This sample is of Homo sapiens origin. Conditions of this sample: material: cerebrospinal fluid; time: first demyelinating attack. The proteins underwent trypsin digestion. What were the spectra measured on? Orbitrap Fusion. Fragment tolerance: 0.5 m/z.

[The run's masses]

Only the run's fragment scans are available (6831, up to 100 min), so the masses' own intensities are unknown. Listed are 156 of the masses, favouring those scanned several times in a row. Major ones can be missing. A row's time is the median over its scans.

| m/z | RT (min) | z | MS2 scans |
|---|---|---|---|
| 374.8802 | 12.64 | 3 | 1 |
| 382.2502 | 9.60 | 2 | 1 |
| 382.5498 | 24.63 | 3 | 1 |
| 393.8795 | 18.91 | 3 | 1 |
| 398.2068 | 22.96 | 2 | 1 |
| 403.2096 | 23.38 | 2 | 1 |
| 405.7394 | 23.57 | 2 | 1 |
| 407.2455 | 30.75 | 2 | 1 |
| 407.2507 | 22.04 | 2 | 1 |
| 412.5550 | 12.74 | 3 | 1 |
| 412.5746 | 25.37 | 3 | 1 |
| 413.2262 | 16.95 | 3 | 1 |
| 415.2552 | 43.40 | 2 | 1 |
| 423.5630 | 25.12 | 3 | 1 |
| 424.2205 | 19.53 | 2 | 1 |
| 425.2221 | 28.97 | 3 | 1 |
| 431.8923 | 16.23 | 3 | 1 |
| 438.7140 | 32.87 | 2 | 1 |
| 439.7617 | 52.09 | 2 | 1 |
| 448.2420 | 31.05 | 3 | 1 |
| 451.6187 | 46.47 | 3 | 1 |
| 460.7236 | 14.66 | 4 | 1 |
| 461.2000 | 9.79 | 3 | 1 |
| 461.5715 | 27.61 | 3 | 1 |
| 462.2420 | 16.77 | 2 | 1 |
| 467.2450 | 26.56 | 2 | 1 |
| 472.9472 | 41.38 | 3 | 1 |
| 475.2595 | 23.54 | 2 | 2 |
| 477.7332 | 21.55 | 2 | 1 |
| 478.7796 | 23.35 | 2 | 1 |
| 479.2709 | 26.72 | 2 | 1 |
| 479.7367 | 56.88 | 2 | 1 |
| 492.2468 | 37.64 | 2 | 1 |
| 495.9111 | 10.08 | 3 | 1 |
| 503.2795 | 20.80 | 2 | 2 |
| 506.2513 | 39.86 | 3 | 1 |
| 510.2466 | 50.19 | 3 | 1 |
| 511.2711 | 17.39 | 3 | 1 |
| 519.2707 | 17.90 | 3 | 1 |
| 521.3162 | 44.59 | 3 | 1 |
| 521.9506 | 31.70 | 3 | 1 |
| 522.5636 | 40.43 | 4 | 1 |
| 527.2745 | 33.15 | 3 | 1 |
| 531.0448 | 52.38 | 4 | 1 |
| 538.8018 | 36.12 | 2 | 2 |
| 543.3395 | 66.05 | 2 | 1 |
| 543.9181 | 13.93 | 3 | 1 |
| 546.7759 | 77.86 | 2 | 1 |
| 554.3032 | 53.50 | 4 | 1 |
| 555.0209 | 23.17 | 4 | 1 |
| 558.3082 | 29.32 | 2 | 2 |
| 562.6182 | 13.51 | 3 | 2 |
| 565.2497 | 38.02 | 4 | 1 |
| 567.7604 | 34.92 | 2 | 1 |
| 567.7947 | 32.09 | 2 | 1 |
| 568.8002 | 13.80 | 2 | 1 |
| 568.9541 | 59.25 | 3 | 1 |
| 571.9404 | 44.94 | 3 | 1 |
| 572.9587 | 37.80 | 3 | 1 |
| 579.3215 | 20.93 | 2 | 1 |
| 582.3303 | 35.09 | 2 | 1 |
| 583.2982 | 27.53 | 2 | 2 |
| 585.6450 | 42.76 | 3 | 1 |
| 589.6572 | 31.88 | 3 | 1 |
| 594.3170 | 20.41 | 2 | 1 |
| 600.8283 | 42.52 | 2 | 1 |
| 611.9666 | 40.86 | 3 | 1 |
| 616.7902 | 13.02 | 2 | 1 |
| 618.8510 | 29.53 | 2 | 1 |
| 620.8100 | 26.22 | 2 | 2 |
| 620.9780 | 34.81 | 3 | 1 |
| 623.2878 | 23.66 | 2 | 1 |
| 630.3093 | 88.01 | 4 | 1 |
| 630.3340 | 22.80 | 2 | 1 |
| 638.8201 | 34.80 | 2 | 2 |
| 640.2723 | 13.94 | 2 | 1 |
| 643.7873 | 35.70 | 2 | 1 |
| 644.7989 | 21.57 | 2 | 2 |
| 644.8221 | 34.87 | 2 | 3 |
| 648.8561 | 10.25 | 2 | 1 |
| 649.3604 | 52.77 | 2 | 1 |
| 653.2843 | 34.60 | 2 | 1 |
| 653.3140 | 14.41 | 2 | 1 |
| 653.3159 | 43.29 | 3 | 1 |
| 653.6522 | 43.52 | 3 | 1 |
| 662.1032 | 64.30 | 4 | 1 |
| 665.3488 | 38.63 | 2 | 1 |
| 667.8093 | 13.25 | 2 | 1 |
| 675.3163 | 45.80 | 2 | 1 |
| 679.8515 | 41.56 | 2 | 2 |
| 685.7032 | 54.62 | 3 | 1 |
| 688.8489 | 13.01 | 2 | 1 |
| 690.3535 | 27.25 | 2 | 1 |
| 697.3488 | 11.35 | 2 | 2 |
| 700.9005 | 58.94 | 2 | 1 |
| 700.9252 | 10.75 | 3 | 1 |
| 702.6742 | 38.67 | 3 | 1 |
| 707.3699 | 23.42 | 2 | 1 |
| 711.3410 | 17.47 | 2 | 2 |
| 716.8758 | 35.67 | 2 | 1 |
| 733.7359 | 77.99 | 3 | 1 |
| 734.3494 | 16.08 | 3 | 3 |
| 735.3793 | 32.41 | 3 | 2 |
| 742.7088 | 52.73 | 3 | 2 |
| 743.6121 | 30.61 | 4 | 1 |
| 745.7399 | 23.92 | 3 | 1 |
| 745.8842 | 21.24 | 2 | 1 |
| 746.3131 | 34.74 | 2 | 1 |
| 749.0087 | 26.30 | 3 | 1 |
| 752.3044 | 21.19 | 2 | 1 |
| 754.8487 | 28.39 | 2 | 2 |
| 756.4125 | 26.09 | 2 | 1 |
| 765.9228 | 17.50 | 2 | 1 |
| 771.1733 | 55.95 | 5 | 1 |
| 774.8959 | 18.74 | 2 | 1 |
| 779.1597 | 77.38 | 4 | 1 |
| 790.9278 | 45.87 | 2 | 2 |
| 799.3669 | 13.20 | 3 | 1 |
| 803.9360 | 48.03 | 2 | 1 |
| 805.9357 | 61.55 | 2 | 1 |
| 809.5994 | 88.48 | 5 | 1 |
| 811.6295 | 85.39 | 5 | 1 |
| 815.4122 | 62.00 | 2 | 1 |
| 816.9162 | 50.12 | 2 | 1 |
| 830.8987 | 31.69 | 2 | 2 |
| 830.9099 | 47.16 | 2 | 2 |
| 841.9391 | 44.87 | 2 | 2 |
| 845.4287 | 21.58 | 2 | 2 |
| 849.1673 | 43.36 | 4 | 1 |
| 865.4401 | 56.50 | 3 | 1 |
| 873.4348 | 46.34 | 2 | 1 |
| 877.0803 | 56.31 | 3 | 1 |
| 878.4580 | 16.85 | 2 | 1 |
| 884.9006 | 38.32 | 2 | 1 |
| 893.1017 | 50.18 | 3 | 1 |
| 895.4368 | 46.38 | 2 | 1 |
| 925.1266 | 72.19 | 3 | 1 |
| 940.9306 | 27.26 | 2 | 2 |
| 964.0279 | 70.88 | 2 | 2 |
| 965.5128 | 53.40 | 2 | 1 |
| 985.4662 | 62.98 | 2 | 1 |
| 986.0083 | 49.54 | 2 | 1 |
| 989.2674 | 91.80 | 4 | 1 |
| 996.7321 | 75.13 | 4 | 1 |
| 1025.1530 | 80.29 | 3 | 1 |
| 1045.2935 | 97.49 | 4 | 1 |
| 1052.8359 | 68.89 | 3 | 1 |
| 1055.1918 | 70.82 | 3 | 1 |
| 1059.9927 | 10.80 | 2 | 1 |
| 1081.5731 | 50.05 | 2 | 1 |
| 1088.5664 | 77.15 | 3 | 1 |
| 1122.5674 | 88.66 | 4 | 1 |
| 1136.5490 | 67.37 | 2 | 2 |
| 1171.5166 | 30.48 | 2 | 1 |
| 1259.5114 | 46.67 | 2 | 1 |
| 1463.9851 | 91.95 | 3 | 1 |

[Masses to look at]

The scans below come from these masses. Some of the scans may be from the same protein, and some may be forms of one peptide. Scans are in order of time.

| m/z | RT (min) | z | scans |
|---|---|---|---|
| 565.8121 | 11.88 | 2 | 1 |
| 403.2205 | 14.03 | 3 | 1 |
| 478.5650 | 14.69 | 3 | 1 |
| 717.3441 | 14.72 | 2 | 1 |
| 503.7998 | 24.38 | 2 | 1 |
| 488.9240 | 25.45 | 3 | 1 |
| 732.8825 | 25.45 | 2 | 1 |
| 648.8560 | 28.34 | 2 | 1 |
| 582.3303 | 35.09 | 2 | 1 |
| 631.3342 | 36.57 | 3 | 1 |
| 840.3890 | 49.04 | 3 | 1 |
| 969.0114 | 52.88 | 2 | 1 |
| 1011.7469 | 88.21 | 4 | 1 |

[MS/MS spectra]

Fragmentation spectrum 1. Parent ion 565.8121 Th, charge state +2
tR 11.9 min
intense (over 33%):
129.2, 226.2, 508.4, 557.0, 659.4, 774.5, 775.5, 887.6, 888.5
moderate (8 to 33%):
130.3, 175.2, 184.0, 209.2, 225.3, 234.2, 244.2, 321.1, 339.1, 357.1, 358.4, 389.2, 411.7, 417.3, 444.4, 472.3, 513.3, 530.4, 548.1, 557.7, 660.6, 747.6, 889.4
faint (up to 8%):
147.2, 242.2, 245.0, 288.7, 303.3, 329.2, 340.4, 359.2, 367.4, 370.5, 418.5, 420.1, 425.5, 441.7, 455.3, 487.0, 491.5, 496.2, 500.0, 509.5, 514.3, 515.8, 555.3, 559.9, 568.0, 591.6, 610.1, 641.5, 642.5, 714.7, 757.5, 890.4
ID: N(deam)KLDELNKR 99%
Explained peaks:
175.2: y1
226.2: b2-H2O
244.2: b2
303.3: y2
329.2: a3
339.1: b3-H2O
417.3: y3
418.5: y3+i
444.4: y7^2
455.3: b4-NH3
472.3: b4
508.4: y8^2
513.3: y4-NH3
530.4: y4
557.0: parent-H2O^2
641.5: y5-H2O
659.4: y5
660.6: y5+i
757.5: y6-NH3
774.5: y6
775.5: y6+i
887.6: y7
888.5: y7+i

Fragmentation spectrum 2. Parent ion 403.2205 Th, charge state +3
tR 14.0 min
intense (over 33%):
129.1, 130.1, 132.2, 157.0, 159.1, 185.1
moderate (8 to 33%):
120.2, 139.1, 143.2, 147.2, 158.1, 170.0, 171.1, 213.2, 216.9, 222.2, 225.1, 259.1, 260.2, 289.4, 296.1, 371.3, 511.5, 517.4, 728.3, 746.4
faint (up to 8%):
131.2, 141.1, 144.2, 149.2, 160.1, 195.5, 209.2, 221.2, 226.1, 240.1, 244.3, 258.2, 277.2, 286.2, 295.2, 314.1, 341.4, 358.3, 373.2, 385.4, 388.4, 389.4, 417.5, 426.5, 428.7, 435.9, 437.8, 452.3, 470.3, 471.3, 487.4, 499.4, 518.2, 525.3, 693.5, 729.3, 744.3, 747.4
ID: WFKNDKEIK 99%
Explained peaks:
120.2: imm. F
129.1: y1-H2O
147.2: y1
159.1: imm. W
259.1: y4^2
371.3: y3-H2O
437.8: y7^2
511.5: y8^2
517.4: y4
746.4: y6
747.4: y6+i

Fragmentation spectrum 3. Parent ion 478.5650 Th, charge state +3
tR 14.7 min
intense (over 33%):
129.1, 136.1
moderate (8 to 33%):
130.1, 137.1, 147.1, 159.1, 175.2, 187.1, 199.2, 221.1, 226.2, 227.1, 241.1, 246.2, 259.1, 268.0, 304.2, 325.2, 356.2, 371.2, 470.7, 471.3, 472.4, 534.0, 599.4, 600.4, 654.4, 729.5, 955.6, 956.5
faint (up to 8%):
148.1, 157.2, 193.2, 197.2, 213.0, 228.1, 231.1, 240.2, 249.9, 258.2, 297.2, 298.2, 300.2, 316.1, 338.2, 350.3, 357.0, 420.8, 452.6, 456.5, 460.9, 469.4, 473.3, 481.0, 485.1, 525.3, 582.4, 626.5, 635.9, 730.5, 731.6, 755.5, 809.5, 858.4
ID: YGEEPEEEPKVK 99%
Explained peaks:
129.1: y1-H2O
136.1: imm. Y
147.1: y1
193.2: a2
221.1: b2
246.2: y2
350.3: b3
471.3: y4
472.4: y4+i
534.0: y9-H2O^2
582.4: y5-H2O
600.4: y5
729.5: y6
730.5: y6+i
858.4: y7
955.6: y8
956.5: y8+i

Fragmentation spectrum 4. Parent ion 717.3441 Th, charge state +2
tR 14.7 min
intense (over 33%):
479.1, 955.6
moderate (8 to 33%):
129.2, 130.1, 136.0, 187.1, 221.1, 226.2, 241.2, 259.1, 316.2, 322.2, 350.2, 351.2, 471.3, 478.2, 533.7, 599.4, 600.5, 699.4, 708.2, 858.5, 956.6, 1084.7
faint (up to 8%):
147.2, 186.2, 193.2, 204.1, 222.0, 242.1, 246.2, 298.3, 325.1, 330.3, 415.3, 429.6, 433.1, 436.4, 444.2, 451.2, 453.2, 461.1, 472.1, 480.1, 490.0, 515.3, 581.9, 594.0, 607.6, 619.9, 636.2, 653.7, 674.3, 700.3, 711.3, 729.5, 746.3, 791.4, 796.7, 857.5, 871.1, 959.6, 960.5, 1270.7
The same neutral mass as scan 3, in a different charge state and at about the same time. Shared peaks include scan 3's b3, y1, y2, y4, y5, y6, y7 and y8.
ID: YGEEPEEEPKVK 99%
Explained peaks:
129.2: y1-H2O
147.2: y1
193.2: a2
221.1: b2
246.2: y2
322.2: a3
350.2: b3
351.2: b3+i
451.2: a4
461.1: b4-H2O
471.3: y4
472.1: y4+i
478.2: y8^2
479.1: b4
480.1: b4+i
600.5: y5
607.6: y10^2
708.2: parent-H2O^2
729.5: y6
858.5: y7
955.6: y8
956.6: y8+i
1084.7: y9

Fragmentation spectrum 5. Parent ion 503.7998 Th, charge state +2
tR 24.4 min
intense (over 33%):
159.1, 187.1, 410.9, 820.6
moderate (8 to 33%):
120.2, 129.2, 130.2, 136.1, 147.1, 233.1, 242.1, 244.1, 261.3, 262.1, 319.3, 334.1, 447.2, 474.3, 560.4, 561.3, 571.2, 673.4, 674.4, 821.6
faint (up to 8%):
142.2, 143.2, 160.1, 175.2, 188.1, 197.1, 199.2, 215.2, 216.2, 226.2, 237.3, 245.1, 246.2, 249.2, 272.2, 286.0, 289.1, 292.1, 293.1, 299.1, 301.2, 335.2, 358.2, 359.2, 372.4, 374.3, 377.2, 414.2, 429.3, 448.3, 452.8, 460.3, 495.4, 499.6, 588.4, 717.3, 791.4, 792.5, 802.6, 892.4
ID: EFGILAKTK 85%; or EGFILAKTK 10%
Explained peaks, assuming the first:
120.2: imm. F
129.2: y1-H2O
147.1: y1
334.1: b3
358.2: y3-H2O
447.2: b4 or y4
560.4: y5
561.3: y5+i
673.4: y6

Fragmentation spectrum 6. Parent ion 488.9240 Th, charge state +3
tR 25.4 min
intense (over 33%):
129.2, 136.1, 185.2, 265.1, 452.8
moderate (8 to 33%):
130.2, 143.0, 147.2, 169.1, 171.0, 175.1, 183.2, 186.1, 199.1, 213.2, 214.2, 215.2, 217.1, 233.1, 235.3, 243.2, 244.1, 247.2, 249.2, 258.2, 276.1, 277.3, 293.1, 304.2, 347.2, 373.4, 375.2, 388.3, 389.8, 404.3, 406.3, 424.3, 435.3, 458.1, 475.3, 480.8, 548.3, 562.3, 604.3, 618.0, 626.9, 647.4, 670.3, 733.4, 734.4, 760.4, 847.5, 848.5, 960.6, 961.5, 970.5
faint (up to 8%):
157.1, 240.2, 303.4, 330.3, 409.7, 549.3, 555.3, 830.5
ID: LDIYGERRDATR 70%; or LHHVDESVGSKTR 10%
Explained peaks, assuming the first:
136.1: imm. Y
157.1: y1-H2O
175.1: y1
258.2: y2-H2O
276.1: y2
330.3: y3-NH3
347.2: y3
424.3: b7^2
480.8: y8^2
562.3: b5 or y9^2
830.5: b7-NH3
847.5: b7
848.5: b7+i
960.6: y8

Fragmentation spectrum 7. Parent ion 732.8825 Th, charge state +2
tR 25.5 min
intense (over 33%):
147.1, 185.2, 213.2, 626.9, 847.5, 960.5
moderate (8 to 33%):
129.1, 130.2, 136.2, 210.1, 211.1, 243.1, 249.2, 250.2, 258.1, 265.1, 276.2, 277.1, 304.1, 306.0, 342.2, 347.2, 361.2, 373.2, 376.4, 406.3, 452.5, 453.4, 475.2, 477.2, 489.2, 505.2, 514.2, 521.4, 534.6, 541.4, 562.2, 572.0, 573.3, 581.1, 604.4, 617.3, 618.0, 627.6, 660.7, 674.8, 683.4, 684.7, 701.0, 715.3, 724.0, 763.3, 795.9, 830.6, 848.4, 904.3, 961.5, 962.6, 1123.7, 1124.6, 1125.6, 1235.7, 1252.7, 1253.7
ID: LDIYGERRDATR 95%
Explained peaks:
136.2: imm. Y
258.1: y2-H2O
276.2: y2
342.2: b3
347.2: y3
452.5: y7^2
477.2: a4
505.2: b4
562.2: b5
724.0: parent-H2O^2
847.5: b7
848.4: b7+i
960.5: y8
961.5: y8+i
1123.7: y9
1124.6: y9+i

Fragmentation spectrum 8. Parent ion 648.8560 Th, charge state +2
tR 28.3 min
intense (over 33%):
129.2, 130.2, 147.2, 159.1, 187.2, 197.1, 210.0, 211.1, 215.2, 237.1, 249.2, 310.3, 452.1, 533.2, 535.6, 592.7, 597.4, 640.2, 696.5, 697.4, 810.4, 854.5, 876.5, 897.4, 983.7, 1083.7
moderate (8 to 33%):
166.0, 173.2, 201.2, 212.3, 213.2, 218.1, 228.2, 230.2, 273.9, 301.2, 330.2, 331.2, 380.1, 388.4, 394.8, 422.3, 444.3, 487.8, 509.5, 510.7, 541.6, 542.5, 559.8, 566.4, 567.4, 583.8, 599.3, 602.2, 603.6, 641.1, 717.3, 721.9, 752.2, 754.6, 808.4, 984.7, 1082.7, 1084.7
ID: ITVETLSDKYK 99%
Explained peaks:
129.2: y1-H2O
147.2: y1
187.2: a2
197.1: b2-H2O
215.2: b2
310.3: y2
640.2: parent-H2O^2
854.5: y7
1082.7: y9

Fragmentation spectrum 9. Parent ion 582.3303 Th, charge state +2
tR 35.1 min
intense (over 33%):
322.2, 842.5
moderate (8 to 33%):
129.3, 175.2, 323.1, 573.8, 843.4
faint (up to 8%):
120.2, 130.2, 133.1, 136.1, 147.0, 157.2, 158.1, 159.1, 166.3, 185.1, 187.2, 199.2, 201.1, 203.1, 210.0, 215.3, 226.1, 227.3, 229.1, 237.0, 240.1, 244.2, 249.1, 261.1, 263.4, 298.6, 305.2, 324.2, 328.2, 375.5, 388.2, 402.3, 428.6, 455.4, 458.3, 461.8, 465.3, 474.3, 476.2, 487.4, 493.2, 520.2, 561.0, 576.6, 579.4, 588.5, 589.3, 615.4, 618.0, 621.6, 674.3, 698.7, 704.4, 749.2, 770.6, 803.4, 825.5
ID: RSGTLVIDFR 50%
Explained peaks:
120.2: imm. F
129.3: a1
157.2: y1-H2O
158.1: y1-NH3
175.2: y1
226.1: b2-H2O
227.3: b2-NH3
244.2: b2
305.2: y2-NH3
322.2: y2
402.3: b4
825.5: b8-NH3
842.5: b8
843.4: b8+i

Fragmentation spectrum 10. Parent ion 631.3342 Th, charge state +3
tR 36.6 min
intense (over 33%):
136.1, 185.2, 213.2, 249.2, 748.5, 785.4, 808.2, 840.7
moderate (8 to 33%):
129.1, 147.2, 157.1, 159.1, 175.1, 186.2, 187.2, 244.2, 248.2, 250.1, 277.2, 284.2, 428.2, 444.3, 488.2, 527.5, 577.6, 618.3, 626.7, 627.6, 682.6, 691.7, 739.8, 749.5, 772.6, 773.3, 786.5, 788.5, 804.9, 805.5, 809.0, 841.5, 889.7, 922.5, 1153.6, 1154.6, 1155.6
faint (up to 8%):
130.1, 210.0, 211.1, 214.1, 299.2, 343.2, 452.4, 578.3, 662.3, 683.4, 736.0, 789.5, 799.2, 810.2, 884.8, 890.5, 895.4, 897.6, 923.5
ID: VIAINEVGSSHPSLPSER 99%
Explained peaks:
157.1: y1-H2O
175.1: y1
185.2: a2
213.2: b2
284.2: b3
488.2: y4
577.6: y11^2
626.7: y12^2
682.6: y13-H2O^2
691.7: y13^2
748.5: y14^2
785.4: y7
786.5: y7+i
804.9: y15^2
840.7: y16^2
922.5: y8
923.5: y8+i
1153.6: y11

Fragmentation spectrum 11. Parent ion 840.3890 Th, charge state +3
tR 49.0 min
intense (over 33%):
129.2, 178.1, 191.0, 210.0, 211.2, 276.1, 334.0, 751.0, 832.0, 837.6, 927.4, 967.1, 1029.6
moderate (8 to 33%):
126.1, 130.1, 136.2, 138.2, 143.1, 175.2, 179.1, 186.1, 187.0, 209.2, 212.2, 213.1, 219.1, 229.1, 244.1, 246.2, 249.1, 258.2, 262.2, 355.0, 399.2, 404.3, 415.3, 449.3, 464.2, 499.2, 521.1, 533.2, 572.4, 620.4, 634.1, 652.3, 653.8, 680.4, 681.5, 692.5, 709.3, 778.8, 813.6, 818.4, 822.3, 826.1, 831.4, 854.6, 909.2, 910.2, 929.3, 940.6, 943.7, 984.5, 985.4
ID: SMDQPEGTPVELYYTVHPGNER 99%
Explained peaks:
136.2: imm. Y
175.2: y1
191.0: a2
219.1: b2
334.0: b3
572.4: y5
709.3: y6
837.6: y14^2
909.2: y8
1029.6: y18^2

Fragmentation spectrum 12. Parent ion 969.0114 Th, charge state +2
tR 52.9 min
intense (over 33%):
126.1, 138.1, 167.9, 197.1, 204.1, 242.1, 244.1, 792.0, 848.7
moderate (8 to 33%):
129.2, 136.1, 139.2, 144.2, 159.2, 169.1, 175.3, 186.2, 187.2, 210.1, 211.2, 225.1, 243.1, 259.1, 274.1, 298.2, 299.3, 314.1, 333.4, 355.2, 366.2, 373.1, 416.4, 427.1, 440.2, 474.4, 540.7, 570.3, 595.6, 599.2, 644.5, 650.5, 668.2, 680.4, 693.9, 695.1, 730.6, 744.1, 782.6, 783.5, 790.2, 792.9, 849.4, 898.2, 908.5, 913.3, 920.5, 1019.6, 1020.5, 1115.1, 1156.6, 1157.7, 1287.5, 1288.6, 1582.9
ID: IQLPVVMHTEAEDVSLR 99%
Explained peaks:
175.3: y1
225.1: b2-NH3
242.1: b2
355.2: b3
474.4: y4
644.5: y11^2
650.5: b6
693.9: y12^2
792.0: y14^2
848.7: y15^2
1019.6: y9 or b9
1156.6: y10
1287.5: y11
1582.9: y14

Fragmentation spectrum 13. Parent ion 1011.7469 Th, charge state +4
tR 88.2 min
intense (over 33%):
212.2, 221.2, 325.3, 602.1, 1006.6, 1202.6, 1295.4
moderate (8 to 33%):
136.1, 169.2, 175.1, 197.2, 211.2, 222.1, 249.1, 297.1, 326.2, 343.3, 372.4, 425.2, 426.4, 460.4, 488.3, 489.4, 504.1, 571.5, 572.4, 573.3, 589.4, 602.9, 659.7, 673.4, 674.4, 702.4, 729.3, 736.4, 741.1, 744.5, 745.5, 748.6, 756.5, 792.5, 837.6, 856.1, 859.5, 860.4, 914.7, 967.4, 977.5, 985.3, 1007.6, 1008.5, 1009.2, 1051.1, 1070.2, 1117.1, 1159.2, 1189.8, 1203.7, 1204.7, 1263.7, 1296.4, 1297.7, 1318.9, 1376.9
ID: TFPNLYTLATGLYPESHGIVGNSMYDPVFDATFHLR 99%
Explained peaks:
136.1: imm. Y
175.1: y1
221.2: a2
249.1: b2
425.2: y3
460.4: b4
572.4: y4
602.1: y10^2
673.4: y5
736.4: b6
741.1: y12^2
744.5: y6
745.5: y6+i
837.6: b7
859.5: y7
1006.6: y8
1070.2: y19^2 or y29^3
1202.6: y10
1203.7: y10+i
1295.4: y23^2
1376.9: y24^2

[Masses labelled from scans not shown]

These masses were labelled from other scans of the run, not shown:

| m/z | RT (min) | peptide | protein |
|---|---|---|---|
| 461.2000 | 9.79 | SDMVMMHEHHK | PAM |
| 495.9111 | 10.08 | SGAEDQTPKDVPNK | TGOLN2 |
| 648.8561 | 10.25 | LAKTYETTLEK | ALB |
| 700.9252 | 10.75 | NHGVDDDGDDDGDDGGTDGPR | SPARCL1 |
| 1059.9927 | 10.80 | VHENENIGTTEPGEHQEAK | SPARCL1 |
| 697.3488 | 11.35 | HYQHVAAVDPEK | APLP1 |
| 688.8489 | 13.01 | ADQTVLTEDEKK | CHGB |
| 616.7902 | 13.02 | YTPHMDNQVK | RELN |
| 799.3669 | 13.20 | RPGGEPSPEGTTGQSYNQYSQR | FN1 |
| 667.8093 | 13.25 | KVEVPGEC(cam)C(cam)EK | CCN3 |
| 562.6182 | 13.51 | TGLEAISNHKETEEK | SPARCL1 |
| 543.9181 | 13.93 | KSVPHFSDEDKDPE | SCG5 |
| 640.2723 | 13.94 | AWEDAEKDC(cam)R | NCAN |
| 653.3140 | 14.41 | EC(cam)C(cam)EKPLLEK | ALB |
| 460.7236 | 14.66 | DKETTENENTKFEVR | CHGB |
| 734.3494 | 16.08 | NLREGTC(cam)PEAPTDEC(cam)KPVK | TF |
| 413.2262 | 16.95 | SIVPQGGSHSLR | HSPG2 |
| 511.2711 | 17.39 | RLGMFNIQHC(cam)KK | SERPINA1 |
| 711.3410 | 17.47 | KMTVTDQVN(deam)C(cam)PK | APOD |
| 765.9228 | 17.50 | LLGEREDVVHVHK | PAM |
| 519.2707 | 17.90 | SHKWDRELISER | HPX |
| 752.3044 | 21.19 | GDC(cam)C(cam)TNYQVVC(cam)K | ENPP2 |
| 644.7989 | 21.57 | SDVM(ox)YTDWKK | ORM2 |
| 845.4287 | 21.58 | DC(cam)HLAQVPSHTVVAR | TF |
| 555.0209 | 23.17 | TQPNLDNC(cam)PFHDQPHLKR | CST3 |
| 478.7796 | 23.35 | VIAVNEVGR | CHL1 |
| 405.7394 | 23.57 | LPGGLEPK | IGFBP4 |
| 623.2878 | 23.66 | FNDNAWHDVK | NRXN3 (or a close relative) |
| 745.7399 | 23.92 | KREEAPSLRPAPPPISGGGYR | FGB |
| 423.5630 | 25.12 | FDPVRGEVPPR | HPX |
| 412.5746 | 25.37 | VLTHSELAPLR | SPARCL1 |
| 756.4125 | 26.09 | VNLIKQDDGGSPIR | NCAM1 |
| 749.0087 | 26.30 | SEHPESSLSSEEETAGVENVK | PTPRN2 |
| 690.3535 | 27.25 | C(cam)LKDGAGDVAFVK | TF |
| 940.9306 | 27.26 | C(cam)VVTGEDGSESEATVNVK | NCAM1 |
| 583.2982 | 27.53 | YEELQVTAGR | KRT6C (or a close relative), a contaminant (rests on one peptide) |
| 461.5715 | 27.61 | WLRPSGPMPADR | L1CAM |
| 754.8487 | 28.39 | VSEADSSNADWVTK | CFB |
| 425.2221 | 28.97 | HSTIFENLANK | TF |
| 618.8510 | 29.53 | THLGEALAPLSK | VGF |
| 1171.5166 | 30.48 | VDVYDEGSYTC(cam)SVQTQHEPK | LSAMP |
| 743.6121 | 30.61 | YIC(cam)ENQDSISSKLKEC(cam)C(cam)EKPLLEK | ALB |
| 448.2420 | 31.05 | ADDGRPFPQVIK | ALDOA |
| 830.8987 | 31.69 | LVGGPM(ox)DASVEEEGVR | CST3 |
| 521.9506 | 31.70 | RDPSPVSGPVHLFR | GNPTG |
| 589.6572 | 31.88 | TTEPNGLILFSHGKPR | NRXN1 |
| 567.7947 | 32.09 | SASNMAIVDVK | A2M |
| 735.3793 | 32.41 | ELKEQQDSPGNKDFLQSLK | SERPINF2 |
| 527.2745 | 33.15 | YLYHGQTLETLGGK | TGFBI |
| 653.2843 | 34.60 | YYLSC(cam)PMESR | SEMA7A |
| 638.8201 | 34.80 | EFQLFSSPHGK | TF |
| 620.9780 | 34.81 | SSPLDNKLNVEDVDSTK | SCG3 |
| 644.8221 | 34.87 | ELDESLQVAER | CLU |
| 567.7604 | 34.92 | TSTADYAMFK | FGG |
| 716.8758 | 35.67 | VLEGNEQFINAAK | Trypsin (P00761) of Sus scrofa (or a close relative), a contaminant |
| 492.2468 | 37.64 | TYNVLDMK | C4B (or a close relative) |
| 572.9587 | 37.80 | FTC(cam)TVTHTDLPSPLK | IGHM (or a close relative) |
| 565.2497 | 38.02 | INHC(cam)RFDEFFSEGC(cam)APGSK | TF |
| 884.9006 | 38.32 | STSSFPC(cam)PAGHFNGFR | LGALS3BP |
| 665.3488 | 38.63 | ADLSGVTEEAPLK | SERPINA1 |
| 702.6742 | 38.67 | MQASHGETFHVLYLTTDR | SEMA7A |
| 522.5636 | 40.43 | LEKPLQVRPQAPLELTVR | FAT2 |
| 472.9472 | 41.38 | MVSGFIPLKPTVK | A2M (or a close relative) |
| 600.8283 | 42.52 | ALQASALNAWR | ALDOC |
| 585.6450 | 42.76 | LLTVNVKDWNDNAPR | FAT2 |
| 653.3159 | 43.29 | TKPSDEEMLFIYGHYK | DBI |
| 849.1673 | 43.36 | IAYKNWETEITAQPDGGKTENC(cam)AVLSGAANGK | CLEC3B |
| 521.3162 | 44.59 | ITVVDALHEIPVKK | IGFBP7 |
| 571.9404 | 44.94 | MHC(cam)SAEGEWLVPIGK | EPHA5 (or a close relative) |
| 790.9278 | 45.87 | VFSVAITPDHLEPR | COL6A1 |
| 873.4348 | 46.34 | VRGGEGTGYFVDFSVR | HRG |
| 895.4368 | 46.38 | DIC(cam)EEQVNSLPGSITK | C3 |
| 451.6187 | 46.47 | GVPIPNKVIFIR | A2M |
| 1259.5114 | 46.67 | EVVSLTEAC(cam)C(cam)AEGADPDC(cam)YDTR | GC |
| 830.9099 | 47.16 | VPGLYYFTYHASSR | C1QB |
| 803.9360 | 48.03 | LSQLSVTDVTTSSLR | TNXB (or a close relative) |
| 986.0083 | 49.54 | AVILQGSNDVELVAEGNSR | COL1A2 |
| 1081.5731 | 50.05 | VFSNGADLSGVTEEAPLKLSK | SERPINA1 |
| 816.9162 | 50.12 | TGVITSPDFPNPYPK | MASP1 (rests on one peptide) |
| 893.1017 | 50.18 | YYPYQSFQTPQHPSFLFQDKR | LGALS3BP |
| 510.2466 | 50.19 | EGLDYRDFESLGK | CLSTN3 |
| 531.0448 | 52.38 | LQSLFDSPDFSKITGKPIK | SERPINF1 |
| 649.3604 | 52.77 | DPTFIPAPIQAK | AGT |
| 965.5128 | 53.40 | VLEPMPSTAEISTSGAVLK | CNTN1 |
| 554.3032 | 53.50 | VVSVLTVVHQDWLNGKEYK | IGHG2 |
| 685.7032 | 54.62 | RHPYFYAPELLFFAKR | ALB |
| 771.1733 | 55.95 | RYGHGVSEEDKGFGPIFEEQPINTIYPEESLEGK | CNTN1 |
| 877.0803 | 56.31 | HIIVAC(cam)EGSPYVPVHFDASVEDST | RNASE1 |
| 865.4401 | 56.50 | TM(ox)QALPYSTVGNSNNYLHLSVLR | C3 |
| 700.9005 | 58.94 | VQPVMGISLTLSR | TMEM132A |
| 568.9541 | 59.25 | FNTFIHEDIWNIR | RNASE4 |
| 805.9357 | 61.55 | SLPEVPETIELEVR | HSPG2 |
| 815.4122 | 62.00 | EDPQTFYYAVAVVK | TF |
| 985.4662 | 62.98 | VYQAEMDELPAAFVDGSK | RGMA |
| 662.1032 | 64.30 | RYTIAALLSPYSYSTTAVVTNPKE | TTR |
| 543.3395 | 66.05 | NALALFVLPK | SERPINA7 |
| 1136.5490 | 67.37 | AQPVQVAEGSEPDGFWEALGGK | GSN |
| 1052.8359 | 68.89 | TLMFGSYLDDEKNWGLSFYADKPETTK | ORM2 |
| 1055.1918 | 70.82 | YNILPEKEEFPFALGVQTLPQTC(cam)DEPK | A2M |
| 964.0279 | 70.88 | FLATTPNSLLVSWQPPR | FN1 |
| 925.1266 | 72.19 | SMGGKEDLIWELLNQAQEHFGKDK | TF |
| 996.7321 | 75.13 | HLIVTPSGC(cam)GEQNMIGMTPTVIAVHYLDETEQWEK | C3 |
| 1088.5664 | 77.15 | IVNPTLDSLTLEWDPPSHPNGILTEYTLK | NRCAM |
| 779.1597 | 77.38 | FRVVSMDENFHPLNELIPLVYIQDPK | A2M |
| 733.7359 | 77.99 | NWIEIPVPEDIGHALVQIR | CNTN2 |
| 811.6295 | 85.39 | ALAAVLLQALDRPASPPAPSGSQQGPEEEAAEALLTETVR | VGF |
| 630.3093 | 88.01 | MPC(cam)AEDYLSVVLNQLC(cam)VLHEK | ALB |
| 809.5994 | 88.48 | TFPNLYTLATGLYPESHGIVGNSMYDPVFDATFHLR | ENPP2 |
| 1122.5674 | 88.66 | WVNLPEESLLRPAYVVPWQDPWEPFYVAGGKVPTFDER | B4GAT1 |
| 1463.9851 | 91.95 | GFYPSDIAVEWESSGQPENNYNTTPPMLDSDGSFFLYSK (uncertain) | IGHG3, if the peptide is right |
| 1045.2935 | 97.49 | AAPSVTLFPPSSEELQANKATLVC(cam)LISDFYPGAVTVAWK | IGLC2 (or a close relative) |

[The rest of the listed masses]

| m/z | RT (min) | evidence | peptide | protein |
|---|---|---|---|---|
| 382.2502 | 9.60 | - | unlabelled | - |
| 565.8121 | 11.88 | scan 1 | N(deam)KLDELNKR | ENPP2 |
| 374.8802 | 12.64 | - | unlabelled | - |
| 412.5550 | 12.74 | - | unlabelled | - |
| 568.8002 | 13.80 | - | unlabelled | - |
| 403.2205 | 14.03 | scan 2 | WFKNDKEIK | CADM2 |
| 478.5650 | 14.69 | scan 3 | YGEEPEEEPKVK | ADGRB2 |
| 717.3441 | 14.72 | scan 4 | YGEEPEEEPKVK | ADGRB2 |
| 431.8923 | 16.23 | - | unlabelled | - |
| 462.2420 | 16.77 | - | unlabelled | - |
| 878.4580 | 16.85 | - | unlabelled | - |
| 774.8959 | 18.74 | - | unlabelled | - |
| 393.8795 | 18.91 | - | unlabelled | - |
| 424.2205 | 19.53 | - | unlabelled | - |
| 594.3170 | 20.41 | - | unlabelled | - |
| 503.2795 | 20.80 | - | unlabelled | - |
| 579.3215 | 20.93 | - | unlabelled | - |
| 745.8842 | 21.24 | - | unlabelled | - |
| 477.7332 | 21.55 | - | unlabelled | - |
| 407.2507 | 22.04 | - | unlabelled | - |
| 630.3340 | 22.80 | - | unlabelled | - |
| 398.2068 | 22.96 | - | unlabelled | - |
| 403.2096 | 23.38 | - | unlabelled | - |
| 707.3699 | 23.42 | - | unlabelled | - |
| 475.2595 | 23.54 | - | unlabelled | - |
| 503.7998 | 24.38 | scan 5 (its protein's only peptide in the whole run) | EFGILAKTK | KNTC1 (rests on one peptide) |
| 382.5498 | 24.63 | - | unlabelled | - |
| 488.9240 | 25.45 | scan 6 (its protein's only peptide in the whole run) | LDIYGERRDATR (uncertain) | IGFN1, if the peptide is right (rests on one peptide) |
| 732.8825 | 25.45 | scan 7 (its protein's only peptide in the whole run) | LDIYGERRDATR | IGFN1 (rests on one peptide) |
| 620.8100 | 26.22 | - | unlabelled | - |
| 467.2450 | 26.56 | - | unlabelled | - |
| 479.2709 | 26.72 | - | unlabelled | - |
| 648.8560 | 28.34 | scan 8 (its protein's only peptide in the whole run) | ITVETLSDKYK | LRRN1 (rests on one peptide) |
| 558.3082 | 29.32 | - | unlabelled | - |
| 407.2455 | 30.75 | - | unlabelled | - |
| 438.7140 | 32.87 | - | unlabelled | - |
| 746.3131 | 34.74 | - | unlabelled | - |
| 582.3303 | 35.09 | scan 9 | RSGTLVIDFR (uncertain) | NFASC, if the peptide is right |
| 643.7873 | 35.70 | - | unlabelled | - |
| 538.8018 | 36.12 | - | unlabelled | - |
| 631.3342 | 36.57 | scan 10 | VIAINEVGSSHPSLPSER | NFASC |
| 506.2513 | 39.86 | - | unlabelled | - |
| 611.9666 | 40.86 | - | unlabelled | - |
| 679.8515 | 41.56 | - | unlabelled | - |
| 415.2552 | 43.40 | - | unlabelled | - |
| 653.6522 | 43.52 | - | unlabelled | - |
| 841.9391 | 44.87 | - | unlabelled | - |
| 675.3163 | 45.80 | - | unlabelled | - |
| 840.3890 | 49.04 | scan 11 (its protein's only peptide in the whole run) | SMDQPEGTPVELYYTVHPGNER | TMEM132C (rests on one peptide) |
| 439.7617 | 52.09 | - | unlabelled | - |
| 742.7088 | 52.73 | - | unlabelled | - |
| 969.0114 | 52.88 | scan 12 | IQLPVVMHTEAEDVSLR | NRXN1 |
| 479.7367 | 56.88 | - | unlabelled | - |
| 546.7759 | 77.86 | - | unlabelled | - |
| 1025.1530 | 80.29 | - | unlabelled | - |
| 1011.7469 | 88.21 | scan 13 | TFPNLYTLATGLYPESHGIVGNSMYDPVFDATFHLR | ENPP2 |
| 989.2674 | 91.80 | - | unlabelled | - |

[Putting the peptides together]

- Scans 1 and 13: 2 peptides of Autotaxin (ENPP2, Q13822). These scans cover residues 210-245 and 577-585 of its 863 residues.